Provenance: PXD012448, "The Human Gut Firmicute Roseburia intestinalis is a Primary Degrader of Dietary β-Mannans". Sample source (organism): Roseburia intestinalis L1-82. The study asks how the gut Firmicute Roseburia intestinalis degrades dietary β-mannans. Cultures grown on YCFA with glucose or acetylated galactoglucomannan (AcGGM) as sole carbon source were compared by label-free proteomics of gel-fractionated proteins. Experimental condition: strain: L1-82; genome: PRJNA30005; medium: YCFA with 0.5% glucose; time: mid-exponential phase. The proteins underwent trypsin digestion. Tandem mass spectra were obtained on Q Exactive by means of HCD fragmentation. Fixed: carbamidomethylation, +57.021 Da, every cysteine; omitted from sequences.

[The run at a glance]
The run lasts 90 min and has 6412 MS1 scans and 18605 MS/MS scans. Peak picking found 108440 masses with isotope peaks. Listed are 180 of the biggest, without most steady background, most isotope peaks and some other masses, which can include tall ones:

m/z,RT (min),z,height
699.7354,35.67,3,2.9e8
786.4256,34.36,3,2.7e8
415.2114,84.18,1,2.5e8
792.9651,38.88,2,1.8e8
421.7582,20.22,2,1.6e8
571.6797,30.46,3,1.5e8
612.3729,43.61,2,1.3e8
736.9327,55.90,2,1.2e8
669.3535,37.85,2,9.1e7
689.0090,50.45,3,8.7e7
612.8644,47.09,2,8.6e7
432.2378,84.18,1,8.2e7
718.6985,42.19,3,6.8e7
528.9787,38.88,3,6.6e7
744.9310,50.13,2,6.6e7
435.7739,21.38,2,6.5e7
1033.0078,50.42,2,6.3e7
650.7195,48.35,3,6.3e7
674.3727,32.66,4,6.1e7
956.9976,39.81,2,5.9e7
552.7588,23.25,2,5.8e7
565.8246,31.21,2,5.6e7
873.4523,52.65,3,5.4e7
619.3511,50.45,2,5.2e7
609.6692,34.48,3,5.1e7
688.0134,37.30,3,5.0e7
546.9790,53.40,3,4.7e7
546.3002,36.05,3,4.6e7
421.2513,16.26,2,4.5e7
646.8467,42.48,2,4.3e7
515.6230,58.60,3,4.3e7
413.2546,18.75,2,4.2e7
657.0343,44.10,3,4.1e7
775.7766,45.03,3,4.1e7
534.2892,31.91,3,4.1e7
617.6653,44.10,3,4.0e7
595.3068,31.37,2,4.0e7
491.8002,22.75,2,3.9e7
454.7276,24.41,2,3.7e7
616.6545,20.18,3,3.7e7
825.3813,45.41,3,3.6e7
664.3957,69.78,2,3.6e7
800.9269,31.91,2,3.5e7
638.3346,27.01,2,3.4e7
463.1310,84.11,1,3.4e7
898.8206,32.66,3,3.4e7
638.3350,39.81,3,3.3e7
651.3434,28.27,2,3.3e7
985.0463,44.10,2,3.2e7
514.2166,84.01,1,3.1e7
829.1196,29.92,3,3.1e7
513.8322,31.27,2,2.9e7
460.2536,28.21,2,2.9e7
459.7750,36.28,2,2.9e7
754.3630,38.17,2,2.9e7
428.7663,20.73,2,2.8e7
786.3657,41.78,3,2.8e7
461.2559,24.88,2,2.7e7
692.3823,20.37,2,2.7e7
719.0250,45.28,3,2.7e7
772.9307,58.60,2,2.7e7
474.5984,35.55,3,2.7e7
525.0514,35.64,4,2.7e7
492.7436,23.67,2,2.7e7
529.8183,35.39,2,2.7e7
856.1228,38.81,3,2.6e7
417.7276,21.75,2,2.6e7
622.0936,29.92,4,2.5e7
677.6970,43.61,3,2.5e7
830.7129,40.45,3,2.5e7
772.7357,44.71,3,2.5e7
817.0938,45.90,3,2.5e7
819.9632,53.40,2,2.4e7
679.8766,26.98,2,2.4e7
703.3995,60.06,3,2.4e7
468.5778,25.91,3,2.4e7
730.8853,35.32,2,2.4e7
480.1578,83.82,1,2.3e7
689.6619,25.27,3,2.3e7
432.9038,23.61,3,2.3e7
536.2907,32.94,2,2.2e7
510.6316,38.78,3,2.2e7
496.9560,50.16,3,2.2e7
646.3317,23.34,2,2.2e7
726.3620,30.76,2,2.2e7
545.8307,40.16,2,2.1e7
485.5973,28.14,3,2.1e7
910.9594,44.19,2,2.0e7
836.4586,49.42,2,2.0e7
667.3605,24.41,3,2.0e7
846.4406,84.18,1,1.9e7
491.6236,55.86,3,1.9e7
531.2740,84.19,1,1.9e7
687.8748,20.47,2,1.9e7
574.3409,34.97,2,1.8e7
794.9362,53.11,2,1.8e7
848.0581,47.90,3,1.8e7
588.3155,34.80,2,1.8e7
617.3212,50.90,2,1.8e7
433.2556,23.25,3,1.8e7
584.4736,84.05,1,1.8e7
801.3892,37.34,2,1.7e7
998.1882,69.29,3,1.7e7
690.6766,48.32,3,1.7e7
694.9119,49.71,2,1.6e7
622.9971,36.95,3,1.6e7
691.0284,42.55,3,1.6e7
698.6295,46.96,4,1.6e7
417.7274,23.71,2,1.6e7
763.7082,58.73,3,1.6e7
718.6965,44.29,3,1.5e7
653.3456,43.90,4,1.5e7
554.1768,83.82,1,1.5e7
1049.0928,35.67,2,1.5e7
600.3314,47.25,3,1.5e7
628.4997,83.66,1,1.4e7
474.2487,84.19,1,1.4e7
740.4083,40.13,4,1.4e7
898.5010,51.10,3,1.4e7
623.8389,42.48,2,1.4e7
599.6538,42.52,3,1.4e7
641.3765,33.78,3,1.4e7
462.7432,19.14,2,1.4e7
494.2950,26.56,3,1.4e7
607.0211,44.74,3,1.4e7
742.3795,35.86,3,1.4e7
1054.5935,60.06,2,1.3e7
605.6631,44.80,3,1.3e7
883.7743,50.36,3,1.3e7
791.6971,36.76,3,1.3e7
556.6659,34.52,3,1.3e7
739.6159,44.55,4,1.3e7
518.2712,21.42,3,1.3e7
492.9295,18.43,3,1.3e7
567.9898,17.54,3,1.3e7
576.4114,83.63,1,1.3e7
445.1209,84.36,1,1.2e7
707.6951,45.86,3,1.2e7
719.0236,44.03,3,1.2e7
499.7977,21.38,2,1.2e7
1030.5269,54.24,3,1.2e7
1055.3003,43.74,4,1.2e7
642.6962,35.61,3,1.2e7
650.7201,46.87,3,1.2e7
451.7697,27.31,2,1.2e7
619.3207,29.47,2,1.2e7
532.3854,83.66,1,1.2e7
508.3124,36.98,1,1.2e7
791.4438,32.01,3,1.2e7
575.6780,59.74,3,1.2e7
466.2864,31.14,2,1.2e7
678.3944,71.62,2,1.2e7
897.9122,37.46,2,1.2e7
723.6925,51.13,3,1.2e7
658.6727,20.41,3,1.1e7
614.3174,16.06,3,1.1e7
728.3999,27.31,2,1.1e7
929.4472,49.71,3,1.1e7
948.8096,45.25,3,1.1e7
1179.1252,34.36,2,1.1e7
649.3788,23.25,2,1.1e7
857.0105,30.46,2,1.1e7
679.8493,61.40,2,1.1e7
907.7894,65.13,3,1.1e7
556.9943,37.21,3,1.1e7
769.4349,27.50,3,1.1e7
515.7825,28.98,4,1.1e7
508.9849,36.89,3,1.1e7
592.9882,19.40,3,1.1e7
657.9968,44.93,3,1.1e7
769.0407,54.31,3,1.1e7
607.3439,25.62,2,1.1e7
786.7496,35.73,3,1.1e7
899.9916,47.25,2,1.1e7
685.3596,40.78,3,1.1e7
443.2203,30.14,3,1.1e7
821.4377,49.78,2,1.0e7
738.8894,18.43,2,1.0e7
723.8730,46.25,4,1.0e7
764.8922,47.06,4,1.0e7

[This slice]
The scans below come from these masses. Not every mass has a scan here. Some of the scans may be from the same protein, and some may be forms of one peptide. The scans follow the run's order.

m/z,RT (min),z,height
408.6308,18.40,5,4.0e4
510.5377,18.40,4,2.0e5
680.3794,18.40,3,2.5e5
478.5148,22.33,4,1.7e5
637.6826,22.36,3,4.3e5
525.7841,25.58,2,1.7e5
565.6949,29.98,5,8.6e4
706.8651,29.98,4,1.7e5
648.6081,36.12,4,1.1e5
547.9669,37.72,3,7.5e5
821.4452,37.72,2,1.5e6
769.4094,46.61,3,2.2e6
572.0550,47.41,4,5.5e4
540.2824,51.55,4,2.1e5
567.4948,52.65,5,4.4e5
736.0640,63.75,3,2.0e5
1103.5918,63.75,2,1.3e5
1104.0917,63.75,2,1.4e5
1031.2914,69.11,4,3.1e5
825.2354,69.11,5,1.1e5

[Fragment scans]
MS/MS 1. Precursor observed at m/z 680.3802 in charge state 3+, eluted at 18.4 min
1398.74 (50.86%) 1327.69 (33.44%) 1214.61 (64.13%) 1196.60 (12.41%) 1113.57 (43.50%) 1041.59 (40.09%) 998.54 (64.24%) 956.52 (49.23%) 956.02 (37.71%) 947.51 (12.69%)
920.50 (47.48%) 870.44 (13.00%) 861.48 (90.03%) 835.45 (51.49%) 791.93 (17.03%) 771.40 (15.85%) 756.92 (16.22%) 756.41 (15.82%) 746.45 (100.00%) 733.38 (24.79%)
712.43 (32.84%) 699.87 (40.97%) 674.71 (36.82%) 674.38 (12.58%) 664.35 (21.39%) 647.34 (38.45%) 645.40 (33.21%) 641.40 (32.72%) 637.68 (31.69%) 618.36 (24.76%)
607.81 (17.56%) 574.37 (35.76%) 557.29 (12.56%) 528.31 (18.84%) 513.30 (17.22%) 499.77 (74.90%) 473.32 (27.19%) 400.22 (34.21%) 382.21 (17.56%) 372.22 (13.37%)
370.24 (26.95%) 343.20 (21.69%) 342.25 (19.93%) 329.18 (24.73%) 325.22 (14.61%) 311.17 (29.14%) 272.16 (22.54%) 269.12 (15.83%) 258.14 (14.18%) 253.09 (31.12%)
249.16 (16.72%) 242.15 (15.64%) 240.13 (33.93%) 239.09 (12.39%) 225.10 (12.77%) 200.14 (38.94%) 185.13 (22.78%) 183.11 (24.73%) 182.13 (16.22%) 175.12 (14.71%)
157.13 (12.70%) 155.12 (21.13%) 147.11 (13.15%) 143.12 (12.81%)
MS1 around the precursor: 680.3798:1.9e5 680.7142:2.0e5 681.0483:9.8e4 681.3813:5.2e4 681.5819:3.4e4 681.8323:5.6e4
Fragment ions:
147.11 y1
473.32 y4
574.37 y5
645.40 y6
746.45 y7
861.48 y8
998.54 y9
499.77 y9++
1113.57 y10
557.29 y10++
1214.61 y11
607.81 y11++
1327.69 y12
664.35 y12++
1398.74 y13
699.87 y13++
756.41 y14++
791.93 y15++
835.45 y16++
920.50 y18++
956.02 y19++
637.68 y19+++
200.14 b2
370.24 b4
528.31 b6
641.40 b7
712.43 b8
1041.59 b11
647.34 b13++
733.38 b15++
1196.60 y11-H2O
947.51 y19-NH3++
182.13 b2-H2O
183.11 b2-NH3
240.13 b3-NH3
342.25 a4
674.38 prec-H2O+++
674.71 prec-NH3+++
157.13 int. AI-CO
185.13 int. AI
225.10 int. DH-CO
242.15 int. AGL
253.09 int. DH
258.14 int. GLS
272.16 int. LSA
329.18 int. AGLS
343.20 int. SAIA
756.92 y14++ isotope
956.52 y19++ isotope
Peptide matches:
1. KAGLSAIALTDHDTATGIRK (prob. 99%)
Source protein: 5'-3' exoribonuclease (yciV, A0AAQ2UBK7)

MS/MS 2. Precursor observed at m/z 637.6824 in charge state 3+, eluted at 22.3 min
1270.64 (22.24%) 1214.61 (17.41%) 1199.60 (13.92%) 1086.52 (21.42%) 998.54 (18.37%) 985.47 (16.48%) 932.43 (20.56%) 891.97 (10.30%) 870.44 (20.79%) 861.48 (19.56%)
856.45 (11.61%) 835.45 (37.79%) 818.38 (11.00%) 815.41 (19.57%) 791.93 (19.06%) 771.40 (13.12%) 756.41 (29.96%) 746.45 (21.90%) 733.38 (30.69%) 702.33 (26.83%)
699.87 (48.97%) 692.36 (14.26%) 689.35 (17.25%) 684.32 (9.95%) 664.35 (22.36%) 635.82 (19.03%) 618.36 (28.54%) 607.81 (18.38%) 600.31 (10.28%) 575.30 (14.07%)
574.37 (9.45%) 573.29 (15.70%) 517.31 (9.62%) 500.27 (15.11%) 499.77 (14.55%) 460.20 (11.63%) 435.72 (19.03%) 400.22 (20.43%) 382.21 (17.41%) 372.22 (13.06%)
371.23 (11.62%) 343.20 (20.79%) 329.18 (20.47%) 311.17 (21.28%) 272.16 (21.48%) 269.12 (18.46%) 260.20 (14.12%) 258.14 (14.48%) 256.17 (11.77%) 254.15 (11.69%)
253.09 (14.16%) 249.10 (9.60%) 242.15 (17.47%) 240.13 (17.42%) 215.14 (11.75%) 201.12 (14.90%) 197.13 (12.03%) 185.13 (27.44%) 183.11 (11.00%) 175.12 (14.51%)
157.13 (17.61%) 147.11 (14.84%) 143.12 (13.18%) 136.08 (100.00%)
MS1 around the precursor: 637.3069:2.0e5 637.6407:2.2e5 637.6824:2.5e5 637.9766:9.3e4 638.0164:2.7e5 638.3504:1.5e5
Relative to scan 1, the neutral mass is about 128.09 Da lighter. Shared peaks include that scan's y9++, y11, y11++, y12++, y13++, y14++, y15++ and y16++. Moved by the same mass: scan 1's b4 to 242.15 (b3 here), b6 to 400.22 (b5 here).
Fragment ions:
147.11 y1
574.37 y5
746.45 y7
861.48 y8
998.54 y9
499.77 y9++
1214.61 y11
607.81 y11++
664.35 y12++
699.87 y13++
756.41 y14++
791.93 y15++
835.45 y16++
242.15 b3
329.18 b4
400.22 b5
311.17 b4-H2O
382.21 b5-H2O
372.22 a5
240.13 int. GLS-H2O
254.15 int. LSA-H2O
256.17 int. AIA
258.14 int. GLS
272.16 int. LSA
343.20 int. SAIA
500.27 y9++ isotope
Peptide matches:
1. AGLSAIALTDHDTATGIRK (prob. 90%)
Likely also present: SDKEIEIYNENADEIK (3+), giving y2 260.20, b4 460.20, b5 573.29, y5 575.30, y6 689.35, b6 702.33, b7 815.41, y7 818.38, y8 932.43

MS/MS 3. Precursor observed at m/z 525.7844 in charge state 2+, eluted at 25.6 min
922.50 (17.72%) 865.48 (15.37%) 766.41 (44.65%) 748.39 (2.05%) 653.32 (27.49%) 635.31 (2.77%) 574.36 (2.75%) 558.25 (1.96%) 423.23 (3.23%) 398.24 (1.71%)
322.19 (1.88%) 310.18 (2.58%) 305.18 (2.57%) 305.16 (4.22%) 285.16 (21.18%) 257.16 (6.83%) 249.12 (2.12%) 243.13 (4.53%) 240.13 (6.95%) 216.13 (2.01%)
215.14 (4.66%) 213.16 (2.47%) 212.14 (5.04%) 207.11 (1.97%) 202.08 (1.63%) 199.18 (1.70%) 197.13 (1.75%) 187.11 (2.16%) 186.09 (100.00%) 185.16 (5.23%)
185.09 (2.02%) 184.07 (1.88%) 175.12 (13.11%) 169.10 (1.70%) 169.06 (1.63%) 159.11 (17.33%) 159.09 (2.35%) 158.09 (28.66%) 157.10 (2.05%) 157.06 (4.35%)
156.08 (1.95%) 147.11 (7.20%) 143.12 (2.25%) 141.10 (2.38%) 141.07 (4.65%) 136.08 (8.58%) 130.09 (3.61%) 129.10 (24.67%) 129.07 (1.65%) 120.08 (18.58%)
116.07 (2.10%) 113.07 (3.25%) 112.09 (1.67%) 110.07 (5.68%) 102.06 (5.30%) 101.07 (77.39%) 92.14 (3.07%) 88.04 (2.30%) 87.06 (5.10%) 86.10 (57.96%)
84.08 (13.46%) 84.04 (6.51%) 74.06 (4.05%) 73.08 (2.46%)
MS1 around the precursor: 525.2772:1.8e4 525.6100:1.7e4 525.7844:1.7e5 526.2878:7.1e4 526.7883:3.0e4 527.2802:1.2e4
Fragment ions:
147.11 y1
305.18 y3
766.41 y7
865.48 y8
922.50 y9
129.07 b2
186.09 b3
285.16 b4
129.10 y1-H2O
130.09 y1-NH3
748.39 y7-H2O
101.07 a2
158.09 a3
257.16 a4
157.10 int. GV
84.08 immonium K-NH3
86.10 immonium L/I
87.06 immonium N
136.08 immonium Y
Peptide matches:
1. AGGVNAYLSAK (prob. 99%)
Source protein: Spore protein YkvP (ykvP_3, A0A6N3DNJ9)

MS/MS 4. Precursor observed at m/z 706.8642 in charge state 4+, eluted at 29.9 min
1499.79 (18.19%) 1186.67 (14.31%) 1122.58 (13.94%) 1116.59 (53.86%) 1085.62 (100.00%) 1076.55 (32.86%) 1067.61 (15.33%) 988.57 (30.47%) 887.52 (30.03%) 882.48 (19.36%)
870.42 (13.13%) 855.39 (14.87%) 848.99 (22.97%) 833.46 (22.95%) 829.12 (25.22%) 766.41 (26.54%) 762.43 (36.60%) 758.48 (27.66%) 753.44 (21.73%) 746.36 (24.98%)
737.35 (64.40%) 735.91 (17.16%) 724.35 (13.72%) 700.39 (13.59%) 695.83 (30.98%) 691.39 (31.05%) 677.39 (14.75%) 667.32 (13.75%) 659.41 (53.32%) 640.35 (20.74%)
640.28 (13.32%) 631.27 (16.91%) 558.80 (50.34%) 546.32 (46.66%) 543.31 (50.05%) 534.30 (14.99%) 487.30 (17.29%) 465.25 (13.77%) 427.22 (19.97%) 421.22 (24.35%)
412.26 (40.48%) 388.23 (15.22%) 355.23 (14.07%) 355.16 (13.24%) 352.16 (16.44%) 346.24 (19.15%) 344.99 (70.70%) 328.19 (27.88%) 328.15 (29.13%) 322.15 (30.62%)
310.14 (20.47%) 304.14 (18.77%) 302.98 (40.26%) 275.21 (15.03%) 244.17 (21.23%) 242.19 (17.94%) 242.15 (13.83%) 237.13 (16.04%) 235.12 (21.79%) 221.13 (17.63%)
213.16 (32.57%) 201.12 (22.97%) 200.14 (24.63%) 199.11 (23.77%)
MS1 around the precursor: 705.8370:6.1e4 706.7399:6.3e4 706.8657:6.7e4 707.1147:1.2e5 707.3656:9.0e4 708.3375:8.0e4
Fragment ions:
275.21 y2
346.24 y3
546.32 y5
659.41 y6
758.48 y7
887.52 y8
988.57 y9
1085.62 y10
543.31 y10++
1186.67 y11
213.16 b2
328.19 b3
677.39 b6
667.32 b12++
695.83 b13++
746.36 b14++
870.42 b16++
1067.61 y10-H2O
534.30 y10-H2O++
737.35 b14-H2O++
310.14 int. PTE-H2O
328.15 int. PTE
427.22 int. PTEV
465.25 int. VDLH
Peptide matches:
1. IVDLHVHSTESDGTFTPTEVIAEAKK (prob. 99%)
Source protein: 5'-3' exoribonuclease (yciV, A0AAQ2UBK7)

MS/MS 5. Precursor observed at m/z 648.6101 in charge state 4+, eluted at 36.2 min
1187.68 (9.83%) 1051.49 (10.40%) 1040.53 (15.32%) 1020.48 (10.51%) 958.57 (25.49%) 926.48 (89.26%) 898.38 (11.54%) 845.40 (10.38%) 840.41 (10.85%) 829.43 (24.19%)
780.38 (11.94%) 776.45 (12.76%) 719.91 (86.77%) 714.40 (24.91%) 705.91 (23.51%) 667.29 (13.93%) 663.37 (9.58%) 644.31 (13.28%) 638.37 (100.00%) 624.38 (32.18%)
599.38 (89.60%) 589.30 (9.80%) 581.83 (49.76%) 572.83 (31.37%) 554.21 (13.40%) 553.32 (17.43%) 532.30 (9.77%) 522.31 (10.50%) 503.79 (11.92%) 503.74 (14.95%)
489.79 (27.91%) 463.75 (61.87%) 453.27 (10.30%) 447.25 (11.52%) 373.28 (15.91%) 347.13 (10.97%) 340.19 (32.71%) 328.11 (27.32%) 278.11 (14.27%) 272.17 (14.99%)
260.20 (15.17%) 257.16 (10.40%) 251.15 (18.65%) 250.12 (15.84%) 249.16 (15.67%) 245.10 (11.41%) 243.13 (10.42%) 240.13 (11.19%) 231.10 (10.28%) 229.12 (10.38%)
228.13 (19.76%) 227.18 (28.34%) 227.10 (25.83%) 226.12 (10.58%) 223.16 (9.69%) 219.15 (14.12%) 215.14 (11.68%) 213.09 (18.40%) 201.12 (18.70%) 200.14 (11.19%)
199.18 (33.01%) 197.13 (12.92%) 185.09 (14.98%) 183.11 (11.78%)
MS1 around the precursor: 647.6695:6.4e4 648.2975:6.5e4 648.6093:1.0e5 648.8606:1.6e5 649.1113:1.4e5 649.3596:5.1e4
Fragment ions:
260.20 y2
373.28 y3
599.38 y5
714.40 y6
829.43 y7
926.48 y8
463.75 y8++
1040.53 y9
257.16 b2
447.25 b7++
503.79 b8++
553.32 b9++
581.83 b10++
638.37 b11++
719.91 b12++
776.45 b13++
240.13 b2-NH3
185.09 b3-NH3++
572.83 b10-H2O++
199.18 int. LL-CO
200.14 int. IN-CO
213.09 int. PD
215.14 int. EI-CO
223.16 int. IH-CO
227.10 int. PE
227.18 int. LL
228.13 int. IN
243.13 int. EI
251.15 int. IH
328.11 int. PDD
340.19 int. PEL
453.27 int. PELL
554.21 int. PDDPE
667.29 int. PDDPEL
Peptide matches:
1. KQEKEIHIVGLYINPDDPELLK (prob. 99%)
Source protein: 5'-3' exoribonuclease (yciV, A0AAQ2UBK7)

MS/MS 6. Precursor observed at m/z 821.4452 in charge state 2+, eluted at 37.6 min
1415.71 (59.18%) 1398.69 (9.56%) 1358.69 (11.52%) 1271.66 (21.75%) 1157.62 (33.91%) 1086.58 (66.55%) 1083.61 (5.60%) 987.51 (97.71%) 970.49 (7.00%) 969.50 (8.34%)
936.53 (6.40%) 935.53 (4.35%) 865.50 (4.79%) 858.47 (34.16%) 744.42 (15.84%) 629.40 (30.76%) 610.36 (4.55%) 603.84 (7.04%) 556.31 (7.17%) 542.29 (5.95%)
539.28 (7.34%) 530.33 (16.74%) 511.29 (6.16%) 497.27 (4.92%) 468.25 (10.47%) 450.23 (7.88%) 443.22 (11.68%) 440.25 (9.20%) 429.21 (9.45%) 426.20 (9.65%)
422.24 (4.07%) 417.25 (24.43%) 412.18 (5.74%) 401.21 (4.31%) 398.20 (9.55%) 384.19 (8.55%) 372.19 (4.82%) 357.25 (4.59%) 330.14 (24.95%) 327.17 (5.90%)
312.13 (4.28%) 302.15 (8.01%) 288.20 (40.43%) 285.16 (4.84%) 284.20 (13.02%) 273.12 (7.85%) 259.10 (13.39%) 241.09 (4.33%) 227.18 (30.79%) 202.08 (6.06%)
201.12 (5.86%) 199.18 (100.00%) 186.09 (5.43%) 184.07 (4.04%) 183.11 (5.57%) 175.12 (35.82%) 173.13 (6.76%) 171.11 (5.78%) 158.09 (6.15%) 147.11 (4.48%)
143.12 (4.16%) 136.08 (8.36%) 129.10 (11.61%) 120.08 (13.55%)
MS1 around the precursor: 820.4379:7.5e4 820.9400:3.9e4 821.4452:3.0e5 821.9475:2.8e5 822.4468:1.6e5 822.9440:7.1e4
Fragment ions:
175.12 y1
288.20 y2
417.25 y3
530.33 y4
629.40 y5
744.42 y6
858.47 y7
987.51 y8
1086.58 y9
1157.62 y10
1271.66 y11
1358.69 y12
1415.71 y13
227.18 b2
284.20 b3
556.31 b6
158.09 y1-NH3
969.50 y8-H2O
970.49 y8-NH3
1398.69 y13-NH3
468.25 b5-NH3
539.28 b6-NH3
199.18 a2
143.12 int. IG-CO
171.11 int. IG
184.07 int. SN-H2O
186.09 int. NA
202.08 int. SN
241.09 int. GSN-H2O
259.10 int. GSN
273.12 int. SNA
285.16 int. NAV
330.14 int. GSNA
372.19 int. IGSN
Peptide matches:
1. LIGSNAVENDVIEIR (prob. 99%)
Source protein: Stage 0 sporulation protein A homolog (srrA_7, C7G8E1)

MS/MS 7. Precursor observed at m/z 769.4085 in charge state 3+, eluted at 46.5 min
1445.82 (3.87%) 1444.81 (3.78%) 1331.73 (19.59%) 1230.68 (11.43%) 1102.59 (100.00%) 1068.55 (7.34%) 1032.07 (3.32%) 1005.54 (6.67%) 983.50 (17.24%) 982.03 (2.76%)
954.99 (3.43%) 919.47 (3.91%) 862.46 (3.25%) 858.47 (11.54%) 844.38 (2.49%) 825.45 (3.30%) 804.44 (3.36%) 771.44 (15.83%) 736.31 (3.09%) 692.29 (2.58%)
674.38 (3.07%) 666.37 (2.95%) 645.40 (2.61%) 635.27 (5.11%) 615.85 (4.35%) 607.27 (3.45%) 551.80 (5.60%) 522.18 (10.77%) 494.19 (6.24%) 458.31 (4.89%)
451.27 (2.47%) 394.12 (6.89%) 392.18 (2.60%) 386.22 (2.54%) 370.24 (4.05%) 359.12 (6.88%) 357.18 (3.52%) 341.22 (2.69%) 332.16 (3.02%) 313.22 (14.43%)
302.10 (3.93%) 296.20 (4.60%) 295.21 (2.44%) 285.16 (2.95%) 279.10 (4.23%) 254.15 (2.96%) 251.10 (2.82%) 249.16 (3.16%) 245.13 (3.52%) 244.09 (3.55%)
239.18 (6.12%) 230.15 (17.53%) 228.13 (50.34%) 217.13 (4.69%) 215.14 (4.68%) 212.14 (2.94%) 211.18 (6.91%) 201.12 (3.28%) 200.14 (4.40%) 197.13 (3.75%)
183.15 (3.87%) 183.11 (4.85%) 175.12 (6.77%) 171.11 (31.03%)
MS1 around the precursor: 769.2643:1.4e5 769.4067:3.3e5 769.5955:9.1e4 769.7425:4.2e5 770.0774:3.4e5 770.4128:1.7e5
Fragment ions:
175.12 y1
458.31 y4
674.38 y6
771.44 y7
386.22 y7++
858.47 y8
1005.54 y9
1102.59 y10
551.80 y10++
1230.68 y11
615.85 y11++
1331.73 y12
666.37 y12++
1444.81 y13
804.44 y14++
919.47 y16++
954.99 y17++
983.50 y18++
1068.55 y20++
171.11 b2
228.13 b3
341.22 b4
451.27 b6-H2O
844.38 b9-H2O
200.14 a3
313.22 a4
197.13 int. IT-H2O
212.14 int. TK-H2O
215.14 int. IT
217.13 int. PF-CO
230.15 int. TK
244.09 int. GAD
245.13 int. PF
251.10 int. DY-CO
279.10 int. DY
302.10 int. ADD
332.16 int. PFS
357.18 int. LGAD
359.12 int. GADD
392.18 int. DYI
394.12 int. DDY
1445.82 y13 isotope
Peptide matches:
1. GLGLGADDYITKPFSPSELVAR (prob. 99%)
Source protein: Stage 0 sporulation protein A homolog (srrA_7, C7G8E1)

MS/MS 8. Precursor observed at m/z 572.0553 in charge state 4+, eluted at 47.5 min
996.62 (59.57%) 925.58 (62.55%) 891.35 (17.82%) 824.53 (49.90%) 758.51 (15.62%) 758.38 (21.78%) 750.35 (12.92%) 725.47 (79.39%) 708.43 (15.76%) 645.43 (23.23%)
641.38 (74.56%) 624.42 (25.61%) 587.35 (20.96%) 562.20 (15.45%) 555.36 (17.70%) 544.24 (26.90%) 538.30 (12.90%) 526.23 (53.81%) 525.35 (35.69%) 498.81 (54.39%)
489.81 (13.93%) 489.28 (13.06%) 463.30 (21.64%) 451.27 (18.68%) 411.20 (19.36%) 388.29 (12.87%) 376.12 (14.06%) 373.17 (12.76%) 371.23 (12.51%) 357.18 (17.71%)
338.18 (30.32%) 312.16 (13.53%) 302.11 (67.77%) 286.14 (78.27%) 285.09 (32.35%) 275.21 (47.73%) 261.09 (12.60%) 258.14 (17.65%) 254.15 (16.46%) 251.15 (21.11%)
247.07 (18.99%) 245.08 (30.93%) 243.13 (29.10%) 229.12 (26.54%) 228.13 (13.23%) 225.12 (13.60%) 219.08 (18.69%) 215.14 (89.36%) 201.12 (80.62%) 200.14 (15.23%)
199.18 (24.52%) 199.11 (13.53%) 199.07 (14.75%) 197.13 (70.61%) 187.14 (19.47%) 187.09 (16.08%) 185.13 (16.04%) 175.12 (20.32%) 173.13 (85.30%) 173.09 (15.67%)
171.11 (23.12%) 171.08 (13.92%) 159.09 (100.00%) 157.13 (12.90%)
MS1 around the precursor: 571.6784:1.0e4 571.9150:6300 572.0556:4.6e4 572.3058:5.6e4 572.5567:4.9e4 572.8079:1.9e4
Fragment ions:
275.21 y2
388.29 y3
525.35 y4
624.42 y5
725.47 y6
824.53 y7
925.58 y8
463.30 y8++
996.62 y9
498.81 y9++
555.36 y10++
641.38 y12++
243.13 b2
544.24 b4
891.35 b7
489.81 y9-H2O++
225.12 b2-H2O
411.20 b3-H2O
526.23 b4-H2O
215.14 a2
157.13 int. IA-CO
171.11 int. IG
173.09 int. AT
173.13 int. SI-CO
185.13 int. IA
201.12 int. SI
219.08 int. DM-CO
229.12 int. DI
247.07 int. DM
251.15 int. HI
258.14 int. SIG
261.09 int. ME
286.14 int. IGD
302.11 int. WD
338.18 int. TVH
357.18 int. GDIA
373.17 int. SIGD
376.12 int. DME
451.27 int. TVHI
562.20 int. WDME
159.09 immonium W
Peptide matches:
1. EIWDMESIGDIATVTVHIKK (prob. 99%)
Source protein: Stage 0 sporulation protein A homolog (srrA_7, C7G8E1)

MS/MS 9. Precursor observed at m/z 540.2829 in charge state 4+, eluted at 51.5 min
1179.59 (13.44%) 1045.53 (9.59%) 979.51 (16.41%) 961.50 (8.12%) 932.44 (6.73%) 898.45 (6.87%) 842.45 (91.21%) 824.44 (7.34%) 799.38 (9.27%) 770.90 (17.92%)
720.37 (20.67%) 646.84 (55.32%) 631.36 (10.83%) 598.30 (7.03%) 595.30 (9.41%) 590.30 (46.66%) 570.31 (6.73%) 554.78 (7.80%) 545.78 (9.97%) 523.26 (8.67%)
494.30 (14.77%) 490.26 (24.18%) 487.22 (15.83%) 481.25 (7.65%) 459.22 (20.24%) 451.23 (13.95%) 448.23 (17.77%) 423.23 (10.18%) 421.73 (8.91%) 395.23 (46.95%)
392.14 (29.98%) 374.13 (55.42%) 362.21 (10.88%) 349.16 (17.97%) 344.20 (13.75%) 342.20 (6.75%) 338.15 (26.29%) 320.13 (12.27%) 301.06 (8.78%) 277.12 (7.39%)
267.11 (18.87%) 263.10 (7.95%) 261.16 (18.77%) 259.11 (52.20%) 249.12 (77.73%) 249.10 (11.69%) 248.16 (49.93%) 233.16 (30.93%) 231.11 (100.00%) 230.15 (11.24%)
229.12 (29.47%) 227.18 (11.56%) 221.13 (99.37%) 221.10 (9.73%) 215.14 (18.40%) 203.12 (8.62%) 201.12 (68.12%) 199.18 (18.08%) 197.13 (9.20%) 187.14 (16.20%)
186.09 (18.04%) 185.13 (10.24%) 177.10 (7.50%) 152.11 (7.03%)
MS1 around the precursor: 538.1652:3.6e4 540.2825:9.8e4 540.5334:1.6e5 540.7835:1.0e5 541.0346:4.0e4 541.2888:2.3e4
Fragment ions:
248.16 y2
395.23 y3
494.30 y4
631.36 y5
842.45 y7
421.73 y7++
490.26 y8++
554.78 y9++
590.30 y10++
646.84 y11++
720.37 y12++
770.90 y13++
277.12 b2
392.14 b3
979.51 b8
1179.59 b10
230.15 y2-H2O
824.44 y7-H2O
481.25 y8-H2O++
545.78 y9-H2O++
259.11 b2-H2O
374.13 b3-H2O
487.22 b4-H2O
961.50 b8-H2O
249.12 a2
185.13 int. LA
187.14 int. LT-CO
197.13 int. LT-H2O
199.18 int. LL-CO
201.12 int. DL-CO
215.14 int. LT
227.18 int. LL
229.12 int. DL
233.16 int. FL-CO
249.10 int. EH-H2O
261.16 int. FL
263.10 int. FD
267.11 int. EH
320.13 int. AEH-H2O
338.15 int. AEH
342.20 int. DLL
344.20 int. LTF-H2O
349.16 int. HPN
362.21 int. LTF
448.23 int. PNHV
451.23 int. LAEH
595.30 int. PNHVF
Peptide matches:
1. EFDLLTFLAEHPNHVFTK (prob. 99%)
Source protein: Stage 0 sporulation protein A homolog (srrA_7, C7G8E1)

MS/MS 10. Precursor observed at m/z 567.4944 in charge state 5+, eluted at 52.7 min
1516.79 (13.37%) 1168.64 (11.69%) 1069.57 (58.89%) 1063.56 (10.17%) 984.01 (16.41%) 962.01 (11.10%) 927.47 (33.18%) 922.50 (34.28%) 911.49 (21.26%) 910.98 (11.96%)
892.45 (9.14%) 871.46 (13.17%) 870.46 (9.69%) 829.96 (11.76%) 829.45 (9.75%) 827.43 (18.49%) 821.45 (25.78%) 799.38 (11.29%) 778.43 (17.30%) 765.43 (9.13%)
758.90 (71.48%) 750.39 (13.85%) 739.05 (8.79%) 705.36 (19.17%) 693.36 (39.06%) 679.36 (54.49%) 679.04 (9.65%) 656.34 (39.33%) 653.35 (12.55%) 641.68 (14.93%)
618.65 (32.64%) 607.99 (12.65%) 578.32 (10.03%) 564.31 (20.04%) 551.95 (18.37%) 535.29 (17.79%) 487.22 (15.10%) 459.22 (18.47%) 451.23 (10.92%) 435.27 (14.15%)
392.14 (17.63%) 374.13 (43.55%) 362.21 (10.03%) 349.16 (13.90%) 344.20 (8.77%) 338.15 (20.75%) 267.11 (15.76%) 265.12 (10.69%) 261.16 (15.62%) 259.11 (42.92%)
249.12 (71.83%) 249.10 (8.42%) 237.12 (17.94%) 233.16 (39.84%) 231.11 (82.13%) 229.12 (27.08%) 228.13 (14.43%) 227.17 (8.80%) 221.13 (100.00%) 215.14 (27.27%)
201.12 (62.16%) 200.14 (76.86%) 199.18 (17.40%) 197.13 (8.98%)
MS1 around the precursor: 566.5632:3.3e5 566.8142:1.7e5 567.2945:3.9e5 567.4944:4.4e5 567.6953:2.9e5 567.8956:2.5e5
Fragment ions:
435.27 y3
564.31 y4
693.36 y5
821.45 y6
922.50 y7
1069.57 y8
535.29 y8++
1168.64 y9
653.35 y10++
1516.79 y12
758.90 y12++
827.43 y13++
551.95 y13+++
927.47 y15++
618.65 y15+++
984.01 y16++
656.34 y16+++
705.36 y17+++
739.05 y18+++
392.14 b3
750.39 y12-NH3++
259.11 b2-H2O
374.13 b3-H2O
487.22 b4-H2O
249.12 a2
197.13 int. LT-H2O
199.18 int. LL-CO
201.12 int. DL-CO
215.14 int. LT
227.17 int. LL
229.12 int. DL
233.16 int. FL-CO
249.10 int. EH-H2O
261.16 int. FL
267.11 int. EH
338.15 int. AEH
344.20 int. LTF-H2O
349.16 int. HPN
362.21 int. LTF
451.23 int. LAEH
Peptide matches:
1. EFDLLTFLAEHPNHVFTKEELFR selected as M+1 (prob. 99%)
Source protein: Stage 0 sporulation protein A homolog (srrA_7, C7G8E1)

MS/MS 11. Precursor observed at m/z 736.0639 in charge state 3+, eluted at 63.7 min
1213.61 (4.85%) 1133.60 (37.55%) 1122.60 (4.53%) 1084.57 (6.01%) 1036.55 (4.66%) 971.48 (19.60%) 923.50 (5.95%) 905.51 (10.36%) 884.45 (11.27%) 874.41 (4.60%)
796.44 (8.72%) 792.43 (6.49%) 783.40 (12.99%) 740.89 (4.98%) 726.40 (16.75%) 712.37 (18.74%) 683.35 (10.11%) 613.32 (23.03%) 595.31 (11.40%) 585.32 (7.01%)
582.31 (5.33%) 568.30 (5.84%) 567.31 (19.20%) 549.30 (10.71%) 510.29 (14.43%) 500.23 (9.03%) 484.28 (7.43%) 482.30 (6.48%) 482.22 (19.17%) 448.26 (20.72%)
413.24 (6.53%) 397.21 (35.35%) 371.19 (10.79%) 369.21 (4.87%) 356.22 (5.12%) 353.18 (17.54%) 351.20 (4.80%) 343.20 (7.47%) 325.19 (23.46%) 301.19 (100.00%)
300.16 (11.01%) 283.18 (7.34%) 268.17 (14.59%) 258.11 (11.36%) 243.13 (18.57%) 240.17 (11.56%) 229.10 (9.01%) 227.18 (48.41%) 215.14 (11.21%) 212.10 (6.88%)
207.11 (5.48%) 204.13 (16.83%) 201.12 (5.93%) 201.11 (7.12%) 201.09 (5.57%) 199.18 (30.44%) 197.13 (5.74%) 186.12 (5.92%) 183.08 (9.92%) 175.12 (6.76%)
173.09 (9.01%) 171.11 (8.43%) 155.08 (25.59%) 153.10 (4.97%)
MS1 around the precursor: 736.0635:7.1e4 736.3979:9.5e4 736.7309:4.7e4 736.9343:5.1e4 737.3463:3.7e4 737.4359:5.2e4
Fragment ions:
204.13 y2
301.19 y3
448.26 y4
549.30 y5
712.37 y6
783.40 y7
884.45 y8
971.48 y9
1084.57 y10
1213.61 y11
740.89 y14++
201.09 b2
258.11 b3
371.19 b4
500.23 b5
613.32 b6
726.40 b7
1122.60 b11
186.12 y2-H2O
283.18 y3-H2O
683.35 y13-H2O++
183.08 b2-H2O
353.18 b4-H2O
482.22 b5-H2O
595.31 b6-H2O
173.09 a2
343.20 a4
585.32 a6
155.08 int. PG
171.11 int. GI
201.12 int. LS
215.14 int. IE-CO
243.13 int. IE
268.17 int. IPG
300.16 int. GIE
356.22 int. IEL
397.21 int. PGIE
413.24 int. GIEL
510.29 int. PGIEL
Peptide matches:
1. EAGIELIPGIELSTAYTFPGK (prob. 99%)
Source protein: 5'-3' exoribonuclease (yciV, A0AAQ2UBK7)
Likely also present: ILIPMINEAAFIK (2+), giving b2 227.18, y7 792.43, y8 905.51, y9 1036.55, y10 1133.60

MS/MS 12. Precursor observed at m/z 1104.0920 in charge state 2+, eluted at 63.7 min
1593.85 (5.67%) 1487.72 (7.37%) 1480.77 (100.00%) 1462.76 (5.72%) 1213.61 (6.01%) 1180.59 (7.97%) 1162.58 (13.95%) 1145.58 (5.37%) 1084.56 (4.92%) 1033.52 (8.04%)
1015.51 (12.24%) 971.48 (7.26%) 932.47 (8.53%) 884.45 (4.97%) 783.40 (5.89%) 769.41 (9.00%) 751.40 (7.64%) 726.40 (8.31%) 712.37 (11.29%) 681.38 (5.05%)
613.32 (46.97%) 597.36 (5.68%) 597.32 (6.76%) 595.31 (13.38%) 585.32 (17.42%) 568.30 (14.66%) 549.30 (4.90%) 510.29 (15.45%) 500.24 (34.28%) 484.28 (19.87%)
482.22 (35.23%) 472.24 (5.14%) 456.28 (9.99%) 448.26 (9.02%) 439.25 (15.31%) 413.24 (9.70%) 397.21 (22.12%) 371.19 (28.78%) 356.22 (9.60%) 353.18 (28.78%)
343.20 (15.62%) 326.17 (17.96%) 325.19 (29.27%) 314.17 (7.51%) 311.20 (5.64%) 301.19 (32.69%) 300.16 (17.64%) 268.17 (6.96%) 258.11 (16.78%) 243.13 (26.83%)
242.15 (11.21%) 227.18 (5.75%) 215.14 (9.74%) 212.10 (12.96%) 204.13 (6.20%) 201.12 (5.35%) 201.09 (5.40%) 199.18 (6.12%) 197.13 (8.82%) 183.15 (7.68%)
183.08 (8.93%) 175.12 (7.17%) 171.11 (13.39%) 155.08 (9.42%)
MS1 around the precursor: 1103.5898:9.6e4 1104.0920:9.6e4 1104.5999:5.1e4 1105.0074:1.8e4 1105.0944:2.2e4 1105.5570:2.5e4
Fragment ions:
204.13 y2
301.19 y3
448.26 y4
549.30 y5
712.37 y6
783.40 y7
884.45 y8
971.48 y9
1084.56 y10
1213.61 y11
1480.77 y14
1593.85 y15
201.09 b2
258.11 b3
371.19 b4
500.24 b5
613.32 b6
726.40 b7
1462.76 y14-H2O
183.08 b2-H2O
353.18 b4-H2O
482.22 b5-H2O
595.31 b6-H2O
343.20 a4
472.24 a5
585.32 a6
155.08 int. PG
171.11 int. GI
199.18 int. LI-CO
201.12 int. LS
215.14 int. IE-CO
227.18 int. LI
242.15 int. AGI
243.13 int. IE
268.17 int. IPG
300.16 int. GIE
356.22 int. IEL
397.21 int. PGIE
413.24 int. GIEL
510.29 int. PGIEL
597.32 int. PGIELS
Peptide matches:
1. EAGIELIPGIELSTAYTFPGK selected as M+1 (prob. 99%)
Source protein: 5'-3' exoribonuclease (yciV, A0AAQ2UBK7)

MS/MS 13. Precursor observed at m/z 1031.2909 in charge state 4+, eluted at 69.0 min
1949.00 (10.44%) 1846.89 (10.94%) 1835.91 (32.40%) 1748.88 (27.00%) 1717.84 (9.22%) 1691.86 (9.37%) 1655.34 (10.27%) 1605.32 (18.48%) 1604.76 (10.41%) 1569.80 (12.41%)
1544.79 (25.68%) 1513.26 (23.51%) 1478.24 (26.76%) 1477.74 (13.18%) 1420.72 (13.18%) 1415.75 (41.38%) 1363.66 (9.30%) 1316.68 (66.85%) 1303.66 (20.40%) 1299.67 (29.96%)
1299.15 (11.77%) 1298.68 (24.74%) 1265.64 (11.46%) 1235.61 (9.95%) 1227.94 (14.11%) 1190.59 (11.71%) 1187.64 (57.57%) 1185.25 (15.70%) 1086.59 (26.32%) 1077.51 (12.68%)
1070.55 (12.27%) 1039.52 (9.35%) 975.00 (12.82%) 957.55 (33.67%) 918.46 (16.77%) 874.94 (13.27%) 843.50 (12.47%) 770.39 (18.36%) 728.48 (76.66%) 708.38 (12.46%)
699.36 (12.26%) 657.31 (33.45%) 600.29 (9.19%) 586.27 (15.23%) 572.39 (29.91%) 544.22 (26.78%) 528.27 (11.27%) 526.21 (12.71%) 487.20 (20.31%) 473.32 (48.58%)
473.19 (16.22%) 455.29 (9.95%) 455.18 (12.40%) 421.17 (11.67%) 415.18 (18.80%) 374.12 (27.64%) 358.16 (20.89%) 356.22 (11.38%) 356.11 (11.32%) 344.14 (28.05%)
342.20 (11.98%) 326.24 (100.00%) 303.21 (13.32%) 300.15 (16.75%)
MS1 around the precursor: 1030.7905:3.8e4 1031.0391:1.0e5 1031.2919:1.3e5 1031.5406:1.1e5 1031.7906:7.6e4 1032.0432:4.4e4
Fragment ions:
303.21 y2
473.32 y4
572.39 y5
728.48 y7
843.50 y8
957.55 y9
1086.59 y10
1187.64 y11
1316.68 y12
1415.75 y13
708.38 y13++
1544.79 y14
1691.86 y15
1748.88 y16
874.94 y16++
1835.91 y17
918.46 y17++
1949.00 y18
975.00 y18++
1039.52 y19++
1299.15 y23++
1477.74 y26++
1513.26 y27++
1569.80 y28++
1605.32 y29++
1070.55 y29+++
1227.94 y33+++
1265.64 y34+++
326.24 b3
300.15 int. EVA
344.14 int. DEV
356.11 int. EDE-H2O
356.22 int. IIE
358.16 int. IED
374.12 int. EDE
415.18 int. DEVA
421.17 int. SGFE
473.19 int. EDEV
487.20 int. IEDE
1478.24 y26++ isotope
Peptide matches:
1. VLIIEDEVAIADLEKDYLELSGFEVETENDGVVGLKR selected as M+2 (prob. 99%)
Source protein: Stage 0 sporulation protein A homolog (srrA_7, C7G8E1)

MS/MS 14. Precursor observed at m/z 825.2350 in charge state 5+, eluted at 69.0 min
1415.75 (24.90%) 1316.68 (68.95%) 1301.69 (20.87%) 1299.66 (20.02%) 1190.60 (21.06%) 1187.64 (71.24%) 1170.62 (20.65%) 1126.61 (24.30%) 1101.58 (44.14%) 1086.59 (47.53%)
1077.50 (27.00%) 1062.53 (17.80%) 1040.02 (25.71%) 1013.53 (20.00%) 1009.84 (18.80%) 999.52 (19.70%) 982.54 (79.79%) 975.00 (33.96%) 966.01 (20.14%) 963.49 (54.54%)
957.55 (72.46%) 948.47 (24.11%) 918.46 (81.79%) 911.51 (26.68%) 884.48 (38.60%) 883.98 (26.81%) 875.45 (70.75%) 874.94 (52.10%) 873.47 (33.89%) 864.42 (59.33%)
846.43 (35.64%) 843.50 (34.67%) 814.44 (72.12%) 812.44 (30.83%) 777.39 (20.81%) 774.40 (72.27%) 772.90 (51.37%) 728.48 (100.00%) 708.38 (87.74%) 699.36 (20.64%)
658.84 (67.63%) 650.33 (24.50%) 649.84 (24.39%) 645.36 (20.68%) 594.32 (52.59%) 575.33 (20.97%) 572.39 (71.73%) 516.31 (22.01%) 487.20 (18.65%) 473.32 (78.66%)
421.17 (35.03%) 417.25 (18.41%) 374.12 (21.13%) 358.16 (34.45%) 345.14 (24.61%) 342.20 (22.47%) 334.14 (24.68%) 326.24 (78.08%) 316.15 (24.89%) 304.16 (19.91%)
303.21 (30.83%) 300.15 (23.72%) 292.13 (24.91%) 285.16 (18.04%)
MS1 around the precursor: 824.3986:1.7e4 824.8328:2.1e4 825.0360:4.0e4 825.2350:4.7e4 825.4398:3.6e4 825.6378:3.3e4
Fragment ions:
303.21 y2
473.32 y4
572.39 y5
728.48 y7
843.50 y8
957.55 y9
1086.59 y10
1187.64 y11
594.32 y11++
1316.68 y12
658.84 y12++
1415.75 y13
708.38 y13++
772.90 y14++
846.43 y15++
874.94 y16++
918.46 y17++
975.00 y18++
650.33 y18+++
326.24 b3
812.44 b7
911.51 b8
982.54 b9
883.98 b16++
1170.62 y11-NH3
1299.66 y12-NH3
649.84 y12-H2O++
1013.53 b18-NH3++
292.13 int. SGF
300.15 int. EVA
334.14 int. GFE
345.14 int. TEN
358.16 int. IED
374.12 int. EDE
421.17 int. SGFE
487.20 int. IEDE
875.45 y16++ isotope
884.48 b16++ isotope
Peptide matches:
1. VLIIEDEVAIADLEKDYLELSGFEVETENDGVVGLKR selected as M+2 (prob. 99%)
Source protein: Stage 0 sporulation protein A homolog (srrA_7, C7G8E1)

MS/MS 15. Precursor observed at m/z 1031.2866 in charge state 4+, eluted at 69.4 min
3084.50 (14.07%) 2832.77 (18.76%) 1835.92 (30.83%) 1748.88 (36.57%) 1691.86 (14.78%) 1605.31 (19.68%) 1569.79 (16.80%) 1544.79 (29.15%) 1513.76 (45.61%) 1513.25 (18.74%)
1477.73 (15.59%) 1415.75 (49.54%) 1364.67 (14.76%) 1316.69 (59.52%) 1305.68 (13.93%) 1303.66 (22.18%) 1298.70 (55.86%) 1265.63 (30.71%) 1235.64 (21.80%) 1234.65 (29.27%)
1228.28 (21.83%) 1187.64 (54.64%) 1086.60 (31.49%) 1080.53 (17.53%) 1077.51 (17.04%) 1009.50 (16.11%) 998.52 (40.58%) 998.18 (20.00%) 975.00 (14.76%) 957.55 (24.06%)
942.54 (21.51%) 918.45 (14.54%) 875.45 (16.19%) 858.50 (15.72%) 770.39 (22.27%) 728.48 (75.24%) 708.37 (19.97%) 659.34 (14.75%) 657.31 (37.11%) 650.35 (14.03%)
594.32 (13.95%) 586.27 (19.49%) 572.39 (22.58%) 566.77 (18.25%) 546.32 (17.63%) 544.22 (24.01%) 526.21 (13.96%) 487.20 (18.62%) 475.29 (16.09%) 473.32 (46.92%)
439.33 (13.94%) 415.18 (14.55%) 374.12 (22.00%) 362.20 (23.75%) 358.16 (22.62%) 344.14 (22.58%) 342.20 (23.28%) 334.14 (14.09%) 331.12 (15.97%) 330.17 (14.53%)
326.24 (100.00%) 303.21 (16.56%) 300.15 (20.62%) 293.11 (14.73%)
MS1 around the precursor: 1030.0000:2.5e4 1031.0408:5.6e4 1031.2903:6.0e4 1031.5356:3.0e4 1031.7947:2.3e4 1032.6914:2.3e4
Fragment ions:
303.21 y2
473.32 y4
572.39 y5
728.48 y7
957.55 y9
1086.60 y10
1187.64 y11
594.32 y11++
1316.69 y12
1415.75 y13
708.37 y13++
1544.79 y14
1691.86 y15
1748.88 y16
1835.92 y17
918.45 y17++
975.00 y18++
1477.73 y26++
1513.25 y27++
1569.79 y28++
1605.31 y29++
1265.63 y34+++
326.24 b3
439.33 b4
875.45 b16-NH3++
300.15 int. EVA
330.17 int. ELS
334.14 int. GFE
344.14 int. DEV
358.16 int. IED
374.12 int. EDE
415.18 int. DEVA
487.20 int. IEDE
1513.76 y27++ isotope
Peptide matches:
1. VLIIEDEVAIADLEKDYLELSGFEVETENDGVVGLKR selected as M+2 (prob. 99%)
Source protein: Stage 0 sporulation protein A homolog (srrA_7, C7G8E1)

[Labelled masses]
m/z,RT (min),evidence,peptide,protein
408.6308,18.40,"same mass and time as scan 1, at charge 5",KAGLSAIALTDHDTATGIRK,yciV
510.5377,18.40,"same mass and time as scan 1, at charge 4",KAGLSAIALTDHDTATGIRK,yciV
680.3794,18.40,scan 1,KAGLSAIALTDHDTATGIRK,yciV
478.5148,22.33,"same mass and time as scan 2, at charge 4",AGLSAIALTDHDTATGIRK,-
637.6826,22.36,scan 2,AGLSAIALTDHDTATGIRK,-
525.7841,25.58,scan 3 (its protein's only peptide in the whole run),AGGVNAYLSAK,Spore protein YkvP (A0A6N3DNJ9) (rests on one peptide)
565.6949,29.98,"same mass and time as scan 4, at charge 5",IVDLHVHSTESDGTFTPTEVIAEAKK,yciV
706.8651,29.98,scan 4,IVDLHVHSTESDGTFTPTEVIAEAKK,yciV
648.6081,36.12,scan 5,KQEKEIHIVGLYINPDDPELLK,yciV
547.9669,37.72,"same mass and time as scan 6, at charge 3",LIGSNAVENDVIEIR,Stage 0 sporulation protein A homolog (C7G8E1)
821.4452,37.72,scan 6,LIGSNAVENDVIEIR,Stage 0 sporulation protein A homolog (C7G8E1)
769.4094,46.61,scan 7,GLGLGADDYITKPFSPSELVAR,Stage 0 sporulation protein A homolog (C7G8E1)
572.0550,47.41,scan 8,EIWDMESIGDIATVTVHIKK,Stage 0 sporulation protein A homolog (C7G8E1)
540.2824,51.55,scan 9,EFDLLTFLAEHPNHVFTK,Stage 0 sporulation protein A homolog (C7G8E1)
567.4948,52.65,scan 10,EFDLLTFLAEHPNHVFTKEELFR selected as M+1,Stage 0 sporulation protein A homolog (C7G8E1)
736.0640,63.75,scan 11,EAGIELIPGIELSTAYTFPGK,yciV
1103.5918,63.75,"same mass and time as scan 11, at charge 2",EAGIELIPGIELSTAYTFPGK,yciV
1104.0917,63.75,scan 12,EAGIELIPGIELSTAYTFPGK selected as M+1,yciV
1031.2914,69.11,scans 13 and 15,VLIIEDEVAIADLEKDYLELSGFEVETENDGVVGLKR selected as M+2,Stage 0 sporulation protein A homolog (C7G8E1)
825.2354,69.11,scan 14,VLIIEDEVAIADLEKDYLELSGFEVETENDGVVGLKR selected as M+2,Stage 0 sporulation protein A homolog (C7G8E1)

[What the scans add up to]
- Scans 1, 4, 5, 11 and 12: 4 peptides of 5'-3' exoribonuclease (yciV, A0AAQ2UBK7). These scans cover residues 5-49 and 56-98 of its 289 residues.
- Scans 6, 7, 8, 9, 10, 13, 14 and 15: 6 peptides of Stage 0 sporulation protein A homolog (srrA_7, C7G8E1). These scans cover residues 4-40, 90-111, 122-136 and 160-202 of its 229 residues.